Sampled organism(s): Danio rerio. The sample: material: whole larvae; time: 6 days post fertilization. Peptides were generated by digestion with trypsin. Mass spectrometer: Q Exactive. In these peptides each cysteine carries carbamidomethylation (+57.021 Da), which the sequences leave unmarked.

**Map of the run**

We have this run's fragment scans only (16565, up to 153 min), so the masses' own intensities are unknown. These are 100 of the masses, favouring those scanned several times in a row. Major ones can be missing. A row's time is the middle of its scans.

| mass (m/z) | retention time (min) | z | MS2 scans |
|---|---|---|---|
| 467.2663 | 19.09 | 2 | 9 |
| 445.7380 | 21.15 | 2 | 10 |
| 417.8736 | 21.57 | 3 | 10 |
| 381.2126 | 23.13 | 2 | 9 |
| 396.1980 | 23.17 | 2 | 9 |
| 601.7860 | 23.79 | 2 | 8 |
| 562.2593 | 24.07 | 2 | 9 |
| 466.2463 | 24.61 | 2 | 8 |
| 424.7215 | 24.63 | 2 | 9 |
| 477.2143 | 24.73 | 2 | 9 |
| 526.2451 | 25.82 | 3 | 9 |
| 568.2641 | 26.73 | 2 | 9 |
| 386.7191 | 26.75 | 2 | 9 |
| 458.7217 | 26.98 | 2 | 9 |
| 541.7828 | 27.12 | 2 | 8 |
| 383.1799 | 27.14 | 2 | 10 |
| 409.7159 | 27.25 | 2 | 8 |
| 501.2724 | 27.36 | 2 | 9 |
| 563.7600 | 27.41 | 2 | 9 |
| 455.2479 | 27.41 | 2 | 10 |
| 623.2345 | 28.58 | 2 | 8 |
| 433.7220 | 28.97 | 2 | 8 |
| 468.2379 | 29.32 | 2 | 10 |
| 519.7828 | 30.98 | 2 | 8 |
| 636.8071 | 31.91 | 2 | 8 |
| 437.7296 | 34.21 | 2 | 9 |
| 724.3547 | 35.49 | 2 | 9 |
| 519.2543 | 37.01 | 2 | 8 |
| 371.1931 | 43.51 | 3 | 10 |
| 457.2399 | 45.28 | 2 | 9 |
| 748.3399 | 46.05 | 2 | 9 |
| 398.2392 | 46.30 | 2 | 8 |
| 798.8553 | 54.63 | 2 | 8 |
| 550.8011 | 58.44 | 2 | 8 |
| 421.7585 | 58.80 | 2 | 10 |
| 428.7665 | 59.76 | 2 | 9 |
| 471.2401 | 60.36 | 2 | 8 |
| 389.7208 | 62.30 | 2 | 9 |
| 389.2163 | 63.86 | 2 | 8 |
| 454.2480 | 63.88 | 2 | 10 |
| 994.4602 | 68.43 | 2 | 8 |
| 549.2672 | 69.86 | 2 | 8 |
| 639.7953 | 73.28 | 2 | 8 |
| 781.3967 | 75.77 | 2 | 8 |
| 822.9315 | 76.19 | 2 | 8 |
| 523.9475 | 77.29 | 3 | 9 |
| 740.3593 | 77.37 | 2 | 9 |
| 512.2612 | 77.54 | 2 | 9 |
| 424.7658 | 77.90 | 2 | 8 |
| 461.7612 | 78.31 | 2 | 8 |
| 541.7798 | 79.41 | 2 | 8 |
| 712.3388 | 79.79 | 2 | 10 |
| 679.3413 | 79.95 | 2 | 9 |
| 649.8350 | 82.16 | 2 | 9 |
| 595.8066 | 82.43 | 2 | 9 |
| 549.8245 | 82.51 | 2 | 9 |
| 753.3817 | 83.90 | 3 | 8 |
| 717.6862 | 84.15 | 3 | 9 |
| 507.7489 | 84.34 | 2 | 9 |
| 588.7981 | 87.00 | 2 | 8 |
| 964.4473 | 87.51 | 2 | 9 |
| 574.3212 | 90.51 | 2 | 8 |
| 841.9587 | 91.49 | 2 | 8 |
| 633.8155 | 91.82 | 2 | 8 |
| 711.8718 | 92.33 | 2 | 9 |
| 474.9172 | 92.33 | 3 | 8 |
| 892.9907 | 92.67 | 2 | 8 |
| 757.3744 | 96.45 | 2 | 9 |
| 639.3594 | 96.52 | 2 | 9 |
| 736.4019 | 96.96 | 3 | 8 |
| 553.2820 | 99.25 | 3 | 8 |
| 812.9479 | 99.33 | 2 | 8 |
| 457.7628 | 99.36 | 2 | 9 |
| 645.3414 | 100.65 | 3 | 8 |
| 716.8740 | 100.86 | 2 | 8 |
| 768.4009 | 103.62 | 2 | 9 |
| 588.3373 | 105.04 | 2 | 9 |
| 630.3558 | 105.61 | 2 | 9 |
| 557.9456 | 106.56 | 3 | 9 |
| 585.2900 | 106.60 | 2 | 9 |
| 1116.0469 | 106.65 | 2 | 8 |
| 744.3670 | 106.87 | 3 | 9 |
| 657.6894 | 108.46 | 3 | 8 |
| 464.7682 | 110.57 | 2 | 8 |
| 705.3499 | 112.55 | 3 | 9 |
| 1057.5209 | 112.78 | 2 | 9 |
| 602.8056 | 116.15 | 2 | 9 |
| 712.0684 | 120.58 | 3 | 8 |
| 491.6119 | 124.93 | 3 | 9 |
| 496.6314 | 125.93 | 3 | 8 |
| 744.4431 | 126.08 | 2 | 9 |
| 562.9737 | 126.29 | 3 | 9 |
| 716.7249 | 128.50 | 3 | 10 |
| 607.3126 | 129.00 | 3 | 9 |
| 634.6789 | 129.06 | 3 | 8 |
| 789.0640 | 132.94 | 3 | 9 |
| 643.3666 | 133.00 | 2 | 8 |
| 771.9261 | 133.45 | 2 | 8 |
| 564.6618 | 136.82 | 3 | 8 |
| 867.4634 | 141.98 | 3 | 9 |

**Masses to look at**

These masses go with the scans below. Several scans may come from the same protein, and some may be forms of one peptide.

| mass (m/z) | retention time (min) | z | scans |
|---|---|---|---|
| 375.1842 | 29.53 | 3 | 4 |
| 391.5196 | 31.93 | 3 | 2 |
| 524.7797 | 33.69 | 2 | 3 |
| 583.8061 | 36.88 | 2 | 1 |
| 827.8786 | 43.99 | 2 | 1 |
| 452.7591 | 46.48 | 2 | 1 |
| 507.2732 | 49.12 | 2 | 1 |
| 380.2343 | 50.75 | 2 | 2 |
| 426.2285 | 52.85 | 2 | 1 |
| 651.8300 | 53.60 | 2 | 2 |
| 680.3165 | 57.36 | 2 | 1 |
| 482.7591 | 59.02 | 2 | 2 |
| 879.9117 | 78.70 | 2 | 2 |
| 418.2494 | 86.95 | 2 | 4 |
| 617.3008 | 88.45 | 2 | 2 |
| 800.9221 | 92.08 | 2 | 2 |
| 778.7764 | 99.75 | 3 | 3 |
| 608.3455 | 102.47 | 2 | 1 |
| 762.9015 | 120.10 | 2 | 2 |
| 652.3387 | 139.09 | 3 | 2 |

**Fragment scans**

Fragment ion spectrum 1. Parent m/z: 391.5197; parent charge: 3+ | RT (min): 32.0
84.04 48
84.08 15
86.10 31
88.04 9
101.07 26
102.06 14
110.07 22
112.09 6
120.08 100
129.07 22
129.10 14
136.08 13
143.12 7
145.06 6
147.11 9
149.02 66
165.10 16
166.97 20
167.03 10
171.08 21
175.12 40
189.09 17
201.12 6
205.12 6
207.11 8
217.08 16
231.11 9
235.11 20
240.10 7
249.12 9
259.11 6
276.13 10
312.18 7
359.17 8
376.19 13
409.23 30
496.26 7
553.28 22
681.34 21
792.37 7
Interpretation: TDFQQGSPHR
Match confidence: 0.99
Next best: n/a
Labelled peaks:
  84.04 immonium Q-NH3
  88.04 immonium D
  101.07 immonium Q
  110.07 immonium H
  112.09 immonium R-NH3
  120.08 immonium F
  175.12 y1
  189.09 a2
  205.12 y3(2+)
  217.08 b2
  312.18 y2
  409.23 y3
  496.26 y4
  553.28 y5
  681.34 y6
  792.37 y7-NH3

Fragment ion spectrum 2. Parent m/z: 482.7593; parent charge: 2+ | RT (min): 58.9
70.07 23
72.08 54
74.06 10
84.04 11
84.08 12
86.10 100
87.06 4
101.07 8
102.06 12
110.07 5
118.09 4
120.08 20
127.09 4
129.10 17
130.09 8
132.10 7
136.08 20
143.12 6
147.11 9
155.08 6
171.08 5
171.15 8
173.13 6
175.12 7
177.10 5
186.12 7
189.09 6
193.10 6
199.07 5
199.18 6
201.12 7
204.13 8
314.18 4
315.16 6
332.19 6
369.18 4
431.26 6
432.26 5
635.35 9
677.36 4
Interpretation: ESLGFVQGK
Match confidence: 0.99
Next best: n/a
Labelled peaks:
  72.08 immonium V
  84.04 immonium E-H2O
  84.08 immonium K-NH3
  86.10 immonium L/I
  101.07 immonium Q
  102.06 a1
  120.08 immonium F
  129.10 y1-H2O
  130.09 y1-NH3
  147.11 y1
  173.13 internal-SL-CO
  186.12 y2-H2O
  189.09 a2
  199.07 b2-H2O
  201.12 internal-SL
  204.13 y2
  314.18 y3-H2O
  315.16 y3-NH3
  332.19 y3
  369.18 b4-H2O
  431.26 y4
  635.35 y6

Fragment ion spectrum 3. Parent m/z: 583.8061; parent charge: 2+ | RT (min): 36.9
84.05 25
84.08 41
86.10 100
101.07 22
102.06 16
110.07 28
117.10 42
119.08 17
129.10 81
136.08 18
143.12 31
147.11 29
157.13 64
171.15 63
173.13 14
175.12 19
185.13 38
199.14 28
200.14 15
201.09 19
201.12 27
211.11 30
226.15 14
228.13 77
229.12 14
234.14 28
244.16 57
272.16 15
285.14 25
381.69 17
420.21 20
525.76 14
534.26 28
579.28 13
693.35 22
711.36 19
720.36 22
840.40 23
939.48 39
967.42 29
Interpretation: VQVEYKGESK
Match confidence: 0.99
Next best: n/a
Labelled peaks:
  84.05 immonium E-H2O
  84.08 immonium K-NH3
  101.07 immonium Q
  102.06 immonium E
  129.10 y1-H2O
  136.08 immonium Y
  147.11 y1
  200.14 a2
  211.11 b2-NH3
  228.13 b2
  234.14 y2
  420.21 y4
  525.76 y9-NH3(2+)
  693.35 y6-H2O
  711.36 y6
  840.40 y7
  939.48 y8

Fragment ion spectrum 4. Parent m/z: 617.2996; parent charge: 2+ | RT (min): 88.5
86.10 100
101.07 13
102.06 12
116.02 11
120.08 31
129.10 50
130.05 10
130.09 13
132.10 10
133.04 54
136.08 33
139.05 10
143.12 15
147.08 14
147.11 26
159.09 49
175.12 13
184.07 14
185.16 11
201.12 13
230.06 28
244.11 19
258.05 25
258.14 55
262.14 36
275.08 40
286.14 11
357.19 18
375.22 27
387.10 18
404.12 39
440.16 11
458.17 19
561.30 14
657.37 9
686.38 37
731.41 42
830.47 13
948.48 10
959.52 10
Interpretation: CNEVIGWLDK
Match confidence: 0.99
Next best: n/a
Labelled peaks:
  86.10 immonium L/I
  102.06 immonium E
  129.10 y1-H2O
  130.09 y1-NH3
  133.04 a1
  147.11 y1
  159.09 immonium W
  258.05 b2-NH3
  262.14 y2
  275.08 b2
  357.19 internal-IGW
  375.22 y3
  387.10 b3-NH3
  404.12 b3
  561.30 y4
  731.41 y6
  830.47 y7
  959.52 y8

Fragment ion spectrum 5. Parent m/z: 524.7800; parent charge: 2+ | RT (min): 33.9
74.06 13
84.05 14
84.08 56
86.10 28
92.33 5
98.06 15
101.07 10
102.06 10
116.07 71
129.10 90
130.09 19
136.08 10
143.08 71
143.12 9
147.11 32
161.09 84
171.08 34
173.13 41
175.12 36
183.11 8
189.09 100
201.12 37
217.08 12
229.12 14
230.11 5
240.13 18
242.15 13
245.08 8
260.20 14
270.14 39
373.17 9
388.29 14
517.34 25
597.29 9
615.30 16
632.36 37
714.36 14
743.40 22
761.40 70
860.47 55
Interpretation: STVEDEKLK
Match confidence: 0.99
Next best: n/a
Labelled peaks:
  74.06 immonium T
  84.05 immonium E-H2O
  84.08 immonium K-NH3
  86.10 immonium L/I
  102.06 immonium E
  129.10 y1-H2O
  130.09 y1-NH3
  147.11 y1
  161.09 a2
  171.08 b2-H2O
  173.13 internal-TV-CO
  183.11 internal-TV-H2O
  189.09 b2
  201.12 internal-TV
  217.08 internal-ED-CO
  229.12 internal-VE
  245.08 internal-ED
  260.20 y2
  270.14 b3-H2O
  373.17 internal-DEK
  388.29 y3
  517.34 y4
  632.36 y5
  743.40 y6-H2O
  761.40 y6
  860.47 y7

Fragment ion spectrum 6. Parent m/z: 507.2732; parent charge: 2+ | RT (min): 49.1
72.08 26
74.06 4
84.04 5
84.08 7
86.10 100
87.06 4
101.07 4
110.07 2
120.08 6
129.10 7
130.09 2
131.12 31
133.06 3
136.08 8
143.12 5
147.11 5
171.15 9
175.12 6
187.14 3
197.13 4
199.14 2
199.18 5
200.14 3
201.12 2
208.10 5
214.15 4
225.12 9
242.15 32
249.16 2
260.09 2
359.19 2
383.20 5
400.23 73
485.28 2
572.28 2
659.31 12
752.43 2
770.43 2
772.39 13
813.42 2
Interpretation: LQISGDPGAR
Match confidence: 0.99
Next best: n/a
Labelled peaks:
  84.04 immonium Q-NH3
  86.10 immonium L/I
  101.07 immonium Q
  175.12 y1
  201.12 internal-IS
  214.15 a2
  225.12 b2-NH3
  242.15 b2
  260.09 internal-SGD
  383.20 y4-NH3
  400.23 y4
  659.31 y7
  772.39 y8

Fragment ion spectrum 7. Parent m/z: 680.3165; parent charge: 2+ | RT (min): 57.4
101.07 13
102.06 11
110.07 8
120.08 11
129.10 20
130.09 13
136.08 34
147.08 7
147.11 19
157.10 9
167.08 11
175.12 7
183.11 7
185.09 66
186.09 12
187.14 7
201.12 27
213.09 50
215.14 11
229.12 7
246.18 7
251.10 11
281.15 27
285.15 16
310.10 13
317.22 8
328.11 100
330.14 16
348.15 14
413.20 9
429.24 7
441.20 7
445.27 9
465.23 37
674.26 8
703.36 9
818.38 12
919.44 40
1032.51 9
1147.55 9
Interpretation: DPDITDEEQAVK
Match confidence: 0.99
Next best: n/a
Labelled peaks:
  101.07 immonium Q
  102.06 immonium E
  129.10 y1-H2O
  130.09 y1-NH3
  147.11 y1
  185.09 a2
  187.14 internal-IT-CO
  201.12 internal-DI-CO
  213.09 b2
  215.14 internal-IT
  229.12 internal-DI
  246.18 y2
  310.10 b3-H2O
  317.22 y3
  328.11 b3
  413.20 a4
  441.20 b4
  445.27 y4
  703.36 y6
  818.38 y7
  919.44 y8
  1032.51 y9
  1147.55 y10

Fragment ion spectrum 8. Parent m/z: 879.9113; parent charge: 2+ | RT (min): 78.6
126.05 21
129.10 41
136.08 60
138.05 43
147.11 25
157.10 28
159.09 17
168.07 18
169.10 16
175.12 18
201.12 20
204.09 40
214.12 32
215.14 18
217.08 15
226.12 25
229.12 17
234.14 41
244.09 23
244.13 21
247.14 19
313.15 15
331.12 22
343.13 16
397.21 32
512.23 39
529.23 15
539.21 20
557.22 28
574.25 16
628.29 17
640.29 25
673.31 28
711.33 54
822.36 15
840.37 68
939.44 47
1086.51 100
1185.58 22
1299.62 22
Interpretation: VGSSENVFVEAQDYSK
Match confidence: 0.99
Next best: n/a
Labelled peaks:
  129.10 a2
  136.08 immonium Y
  147.11 y1
  157.10 b2
  201.12 internal-VE-CO
  214.12 internal-NV
  217.08 internal-SE
  226.12 b3-H2O
  229.12 internal-VE
  234.14 y2
  244.09 internal-EN
  244.13 b3
  247.14 internal-VF
  313.15 b4-H2O
  331.12 internal-SEN
  397.21 y3
  512.23 y4
  557.22 b6-NH3
  574.25 b6
  640.29 y5
  673.31 b7
  711.33 y6
  822.36 y7-H2O
  840.37 y7
  939.44 y8
  1086.51 y9
  1185.58 y10
  1299.62 y11

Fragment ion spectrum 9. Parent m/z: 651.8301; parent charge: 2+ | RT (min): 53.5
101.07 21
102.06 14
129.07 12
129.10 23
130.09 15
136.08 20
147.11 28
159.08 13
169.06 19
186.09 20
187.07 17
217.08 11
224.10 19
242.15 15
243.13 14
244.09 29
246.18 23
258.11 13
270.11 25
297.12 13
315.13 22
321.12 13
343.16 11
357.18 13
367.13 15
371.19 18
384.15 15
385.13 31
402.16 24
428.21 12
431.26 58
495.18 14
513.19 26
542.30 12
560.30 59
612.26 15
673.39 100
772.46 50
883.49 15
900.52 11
Interpretation: EGTDQVIEGQVK
Match confidence: 0.99
Next best: n/a
Labelled peaks:
  101.07 immonium Q
  102.06 a1
  129.10 y1-H2O
  130.09 y1-NH3
  147.11 y1
  159.08 a2
  169.06 b2-H2O
  186.09 internal-GQ
  187.07 b2
  217.08 internal-TD
  243.13 internal-IE
  244.09 internal-DQ
  246.18 y2
  270.11 b3-H2O
  297.12 internal-EGQ-H2O
  315.13 internal-EGQ
  343.16 internal-DQV
  385.13 b4-H2O
  402.16 internal-GTDQ
  428.21 internal-IEGQ
  431.26 y4
  513.19 b5-H2O
  542.30 y5-H2O
  560.30 y5
  612.26 b6-H2O
  673.39 y6
  772.46 y7
  883.49 y8-NH3
  900.52 y8

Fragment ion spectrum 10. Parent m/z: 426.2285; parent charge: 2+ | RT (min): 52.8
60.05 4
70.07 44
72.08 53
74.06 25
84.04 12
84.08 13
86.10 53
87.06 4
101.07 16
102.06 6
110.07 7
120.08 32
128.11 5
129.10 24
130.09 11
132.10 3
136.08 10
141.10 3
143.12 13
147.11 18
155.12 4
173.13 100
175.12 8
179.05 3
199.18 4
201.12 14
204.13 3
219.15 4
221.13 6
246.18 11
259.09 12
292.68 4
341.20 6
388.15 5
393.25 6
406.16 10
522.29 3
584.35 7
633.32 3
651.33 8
Interpretation: TVEEFVK
Match confidence: 0.99
Next best: n/a
Labelled peaks:
  72.08 immonium V
  74.06 a1
  84.04 immonium E-H2O
  84.08 immonium K-NH3
  102.06 immonium E
  120.08 immonium F
  129.10 y1-H2O
  130.09 y1-NH3
  147.11 y1
  173.13 a2
  201.12 b2
  246.18 y2
  259.09 internal-EE
  388.15 internal-EEF-H2O
  393.25 y3
  406.16 internal-EEF
  522.29 y4
  633.32 y5-H2O
  651.33 y5

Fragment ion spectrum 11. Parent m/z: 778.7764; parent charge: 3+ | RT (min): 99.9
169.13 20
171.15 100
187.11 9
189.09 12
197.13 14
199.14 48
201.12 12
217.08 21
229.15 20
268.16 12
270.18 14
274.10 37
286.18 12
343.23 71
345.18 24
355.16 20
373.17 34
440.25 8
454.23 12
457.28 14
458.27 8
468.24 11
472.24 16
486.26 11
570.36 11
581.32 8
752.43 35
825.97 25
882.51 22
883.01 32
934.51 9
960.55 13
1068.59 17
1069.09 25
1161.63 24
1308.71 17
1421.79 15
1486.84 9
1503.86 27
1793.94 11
Interpretation: VVSEGVLFPLQRPNVELNPVK
Match confidence: 0.99
Next best: n/a
Labelled peaks:
  169.13 internal-PV-CO
  171.15 a2
  187.11 internal-VS
  189.09 internal-SE-CO
  197.13 internal-PV
  199.14 b2
  217.08 internal-SE
  229.15 y2-NH3
  268.16 b3-H2O
  270.18 internal-GVL
  274.10 internal-SEG
  286.18 b3
  343.23 y3
  373.17 internal-VSEG
  454.23 b5-H2O
  457.28 y4
  472.24 b5
  570.36 y5
  752.43 y13(2+)
  825.97 y14(2+)
  882.51 y15(2+)
  883.01 y15(2+)+i
  960.55 y17(2+)
  1068.59 y19(2+)
  1069.09 y19(2+)+i
  1486.84 y13-NH3
  1503.86 y13

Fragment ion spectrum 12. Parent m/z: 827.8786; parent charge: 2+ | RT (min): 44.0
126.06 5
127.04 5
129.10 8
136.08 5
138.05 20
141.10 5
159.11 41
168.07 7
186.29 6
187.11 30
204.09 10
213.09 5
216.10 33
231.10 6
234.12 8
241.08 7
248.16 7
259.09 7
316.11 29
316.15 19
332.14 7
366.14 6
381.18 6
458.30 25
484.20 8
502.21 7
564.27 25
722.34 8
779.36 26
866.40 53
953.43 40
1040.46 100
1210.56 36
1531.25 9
Interpretation: SVEEGLSSSGSAGSSGTR
Match confidence: 0.99
Next best: n/a
Labelled peaks:
  159.11 a2
  187.11 b2
  216.10 internal-GSA
  231.10 internal-EE-CO
  241.08 internal-EE-H2O
  259.09 internal-EE
  316.11 internal-EEG
  316.15 b3
  381.18 y9-H2O(2+)
  484.20 b5-H2O
  502.21 b5
  564.27 y6
  722.34 y8
  779.36 y9
  866.40 y10
  953.43 y11
  1040.46 y12
  1210.56 y14

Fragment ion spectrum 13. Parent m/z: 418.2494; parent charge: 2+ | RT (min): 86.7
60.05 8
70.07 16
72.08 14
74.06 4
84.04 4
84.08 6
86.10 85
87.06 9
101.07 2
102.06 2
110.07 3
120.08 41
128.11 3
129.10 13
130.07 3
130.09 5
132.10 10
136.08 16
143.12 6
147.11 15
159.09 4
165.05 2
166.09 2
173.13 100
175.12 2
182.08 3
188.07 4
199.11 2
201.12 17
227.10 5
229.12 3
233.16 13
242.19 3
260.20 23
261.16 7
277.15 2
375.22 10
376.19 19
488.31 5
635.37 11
Interpretation: SLFIDLK
Match confidence: 0.98
Next best: n/a
Labelled peaks:
  60.05 a1
  84.08 immonium K-NH3
  86.10 immonium L/I
  120.08 immonium F
  129.10 y1-H2O
  130.09 y1-NH3
  147.11 y1
  173.13 a2
  201.12 b2
  229.12 internal-ID
  233.16 internal-LF-CO
  242.19 y2-H2O
  260.20 y2
  261.16 internal-LF
  375.22 y3
  376.19 internal-FID
  488.31 y4
  635.37 y5

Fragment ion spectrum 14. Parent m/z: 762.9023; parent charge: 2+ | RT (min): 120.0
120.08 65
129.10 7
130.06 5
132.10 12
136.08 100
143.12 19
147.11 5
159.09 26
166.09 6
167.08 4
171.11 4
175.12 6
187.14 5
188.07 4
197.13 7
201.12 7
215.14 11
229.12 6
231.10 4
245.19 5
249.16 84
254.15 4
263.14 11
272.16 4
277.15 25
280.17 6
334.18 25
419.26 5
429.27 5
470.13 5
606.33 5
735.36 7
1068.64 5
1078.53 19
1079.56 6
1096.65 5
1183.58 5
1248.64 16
Interpretation: YIGITELENMLTK
Match confidence: 0.99
Next best: n/a
Labelled peaks:
  129.10 y1-H2O
  136.08 immonium Y
  143.12 internal-IG-CO
  147.11 y1
  171.11 internal-IG
  187.14 internal-IT-CO
  197.13 internal-IT-H2O
  215.14 internal-IT
  231.10 internal-TE
  249.16 a2
  254.15 internal-GIT-H2O
  272.16 internal-GIT
  277.15 b2
  334.18 b3
  606.33 y5
  735.36 y6
  1078.53 y9
  1248.64 y11

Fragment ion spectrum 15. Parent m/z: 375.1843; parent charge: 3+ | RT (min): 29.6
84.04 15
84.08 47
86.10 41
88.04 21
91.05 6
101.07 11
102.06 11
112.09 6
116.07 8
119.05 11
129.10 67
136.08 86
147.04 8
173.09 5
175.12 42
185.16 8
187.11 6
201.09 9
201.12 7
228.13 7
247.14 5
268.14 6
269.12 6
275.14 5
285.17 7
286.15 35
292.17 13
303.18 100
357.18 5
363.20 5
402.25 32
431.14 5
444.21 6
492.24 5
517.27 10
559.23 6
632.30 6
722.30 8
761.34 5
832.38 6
Interpretation: YKAEDDVQR
Match confidence: 0.99
Next best: n/a
Labelled peaks:
  84.04 immonium E-H2O
  84.08 immonium K-NH3
  88.04 immonium D
  101.07 immonium Q
  102.06 immonium E
  112.09 immonium R-NH3
  136.08 immonium Y
  173.09 internal-AE-CO
  175.12 y1
  201.09 internal-AE
  228.13 internal-VQ
  275.14 b2-NH3
  285.17 y2-H2O
  286.15 y2-NH3
  292.17 b2
  303.18 y2
  363.20 b3
  402.25 y3
  431.14 internal-AEDD
  444.21 internal-KAED
  492.24 b4
  517.27 y4
  632.30 y5
  722.30 b6
  761.34 y6
  832.38 y7

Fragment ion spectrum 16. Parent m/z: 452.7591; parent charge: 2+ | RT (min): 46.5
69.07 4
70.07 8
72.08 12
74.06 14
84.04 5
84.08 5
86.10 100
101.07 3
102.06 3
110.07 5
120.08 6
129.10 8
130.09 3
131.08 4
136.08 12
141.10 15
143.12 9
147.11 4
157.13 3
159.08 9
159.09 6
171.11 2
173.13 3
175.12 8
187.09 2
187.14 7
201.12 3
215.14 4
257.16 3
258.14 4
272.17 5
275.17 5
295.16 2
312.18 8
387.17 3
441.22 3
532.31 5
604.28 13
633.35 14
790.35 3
Interpretation: TGITGSLQK
Match confidence: 0.99
Next best: n/a
Labelled peaks:
  74.06 a1
  84.04 immonium Q-NH3
  84.08 immonium K-NH3
  86.10 immonium L/I
  101.07 immonium Q
  129.10 y1-H2O
  130.09 y1-NH3
  131.08 a2
  143.12 internal-GI-CO
  147.11 y1
  159.08 b2
  171.11 internal-GI
  173.13 internal-SL-CO
  187.14 internal-IT-CO
  201.12 internal-SL
  215.14 internal-IT
  257.16 y2-H2O
  258.14 y2-NH3
  275.17 y2
  532.31 y5
  633.35 y6

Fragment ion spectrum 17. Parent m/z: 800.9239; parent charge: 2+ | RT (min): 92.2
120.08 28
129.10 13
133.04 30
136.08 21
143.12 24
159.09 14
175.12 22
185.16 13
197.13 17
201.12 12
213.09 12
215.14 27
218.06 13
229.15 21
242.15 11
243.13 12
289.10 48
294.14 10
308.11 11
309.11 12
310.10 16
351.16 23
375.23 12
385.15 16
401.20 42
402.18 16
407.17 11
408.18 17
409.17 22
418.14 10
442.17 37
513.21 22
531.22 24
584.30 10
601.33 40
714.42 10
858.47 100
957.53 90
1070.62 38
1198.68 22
Interpretation: ELCGAIVGSLPESIR
Match confidence: 0.99
Next best: n/a
Labelled peaks:
  133.04 immonium C(cam)
  175.12 y1
  201.12 internal-SL
  215.14 a2
  218.06 internal-CG
  242.15 internal-GAI
  243.13 b2
  289.10 internal-CGA
  375.23 y3
  385.15 b3-H2O
  402.18 internal-LCGA
  442.17 b4-H2O
  513.21 b5-H2O
  531.22 b5
  584.30 y5-NH3
  601.33 y5
  714.42 y6
  858.47 y8
  957.53 y9
  1070.62 y10
  1198.68 y12

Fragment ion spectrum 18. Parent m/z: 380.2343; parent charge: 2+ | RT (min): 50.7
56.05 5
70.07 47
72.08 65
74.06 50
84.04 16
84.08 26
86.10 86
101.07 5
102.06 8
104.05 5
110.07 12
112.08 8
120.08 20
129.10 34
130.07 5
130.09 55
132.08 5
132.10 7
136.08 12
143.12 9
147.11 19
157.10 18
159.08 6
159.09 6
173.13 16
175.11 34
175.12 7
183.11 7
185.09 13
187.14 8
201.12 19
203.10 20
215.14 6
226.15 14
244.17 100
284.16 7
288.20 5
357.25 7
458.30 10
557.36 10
Interpretation: TTVTIPK
Match confidence: 0.99
Next best: n/a
Labelled peaks:
  70.07 immonium P
  72.08 immonium V
  74.06 a1
  84.08 immonium K-NH3
  86.10 immonium L/I
  129.10 y1-H2O
  130.09 y1-NH3
  147.11 y1
  173.13 internal-TV-CO
  175.11 a2
  183.11 internal-TV-H2O
  185.09 b2-H2O
  187.14 internal-TI-CO
  201.12 internal-TV
  203.10 b2
  215.14 internal-TI
  226.15 y2-H2O
  244.17 y2
  284.16 b3-H2O
  357.25 y3
  458.30 y4
  557.36 y5

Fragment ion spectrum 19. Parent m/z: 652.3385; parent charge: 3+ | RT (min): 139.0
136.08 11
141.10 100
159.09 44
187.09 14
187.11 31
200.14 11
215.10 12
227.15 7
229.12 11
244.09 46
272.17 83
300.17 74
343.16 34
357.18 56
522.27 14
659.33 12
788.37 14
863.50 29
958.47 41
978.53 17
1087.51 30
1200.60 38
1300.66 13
Interpretation: IWLDQVIEGLEHNFNK
Match confidence: 0.90
Next best: n/a
Labelled peaks:
  159.09 immonium W
  229.12 internal-LD
  244.09 internal-DQ
  272.17 a2
  300.17 b2
  343.16 internal-DQV
  357.18 internal-LDQ
  522.27 y4
  659.33 y5
  788.37 y6
  958.47 y8
  1087.51 y9
  1200.60 y10

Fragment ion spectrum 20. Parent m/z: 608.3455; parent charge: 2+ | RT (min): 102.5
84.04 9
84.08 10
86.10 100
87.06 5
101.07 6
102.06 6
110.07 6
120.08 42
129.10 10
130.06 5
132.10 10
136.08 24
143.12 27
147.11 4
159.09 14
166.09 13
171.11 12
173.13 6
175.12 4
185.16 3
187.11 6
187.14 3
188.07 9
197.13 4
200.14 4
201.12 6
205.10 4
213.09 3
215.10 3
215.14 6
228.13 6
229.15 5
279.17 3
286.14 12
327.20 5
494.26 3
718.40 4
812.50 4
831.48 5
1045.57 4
Interpretation: AVDVITDLLEK
Match confidence: 0.99
Next best: n/a
Labelled peaks:
  84.04 immonium E-H2O
  84.08 immonium K-NH3
  86.10 immonium L/I
  102.06 immonium E
  129.10 y1-H2O
  143.12 a2
  147.11 y1
  171.11 b2
  187.11 internal-VD-CO
  187.14 internal-IT-CO
  197.13 internal-IT-H2O
  215.10 internal-VD
  215.14 internal-IT
  286.14 b3
  718.40 y6
  831.48 y7
  1045.57 y9

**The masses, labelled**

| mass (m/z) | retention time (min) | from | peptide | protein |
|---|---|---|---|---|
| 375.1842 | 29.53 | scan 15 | YKAEDDVQR | hspa8 |
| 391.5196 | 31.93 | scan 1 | TDFQQGSPHR | ethe1 |
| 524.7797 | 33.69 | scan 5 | STVEDEKLK | hspa8 |
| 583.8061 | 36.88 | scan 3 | VQVEYKGESK | hspa8 |
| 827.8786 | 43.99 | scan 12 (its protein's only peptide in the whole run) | SVEEGLSSSGSAGSSGTR | clp1 (rests on one peptide) |
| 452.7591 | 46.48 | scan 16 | TGITGSLQK | c3a.1 |
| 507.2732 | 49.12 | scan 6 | LQISGDPGAR | c3a.1 |
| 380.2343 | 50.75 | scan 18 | TTVTIPK | c3a.1 |
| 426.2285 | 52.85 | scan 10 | TVEEFVK | ethe1 |
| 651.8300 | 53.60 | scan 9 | EGTDQVIEGQVK | c3a.1 |
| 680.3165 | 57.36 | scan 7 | DPDITDEEQAVK | c3a.1 |
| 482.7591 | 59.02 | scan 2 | ESLGFVQGK | c3a.1 |
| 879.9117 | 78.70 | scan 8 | VGSSENVFVEAQDYSK | c3a.1 |
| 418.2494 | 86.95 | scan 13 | SLFIDLK | c3a.1 |
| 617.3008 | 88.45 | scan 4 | CNEVIGWLDK | hspa8 |
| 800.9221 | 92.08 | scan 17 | ELCGAIVGSLPESIR | c3a.1 |
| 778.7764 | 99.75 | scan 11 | VVSEGVLFPLQRPNVELNPVK | c3a.1 |
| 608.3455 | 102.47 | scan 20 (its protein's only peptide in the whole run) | AVDVITDLLEK | scrn3 (rests on one peptide) |
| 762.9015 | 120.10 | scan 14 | YIGITELENMLTK | c3a.1 |
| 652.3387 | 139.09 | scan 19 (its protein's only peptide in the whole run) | IWLDQVIEGLEHNFNK | mep1a.1 (rests on one peptide) |

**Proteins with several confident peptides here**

- Scans 1 and 10: 2 peptides of Persulfide dioxygenase ETHE1, mitochondrial (ethe1, Q6NWI8). These scans cover residues 191-200 and 245-251 of its 279 residues.
- Scans 2, 6, 7, 8, 9, 11, 13, 14, 16, 17 and 18: 11 peptides of Complement C3a.1 precursor (c3a.1, A0A8M1P7C1). These scans cover residues 34-49, 280-288, 422-433, 569-578, 815-821, 870-876, 917-937, 1138-1152, 1551-1562, 1572-1580 and 1626-1638 of its 1643 residues.
- Scans 3, 4, 5 and 15: 4 peptides of Heat shock cognate 71 kDa protein (hspa8, Q90473). These scans cover residues 103-112, 525-533, 551-559 and 574-583 of its 649 residues.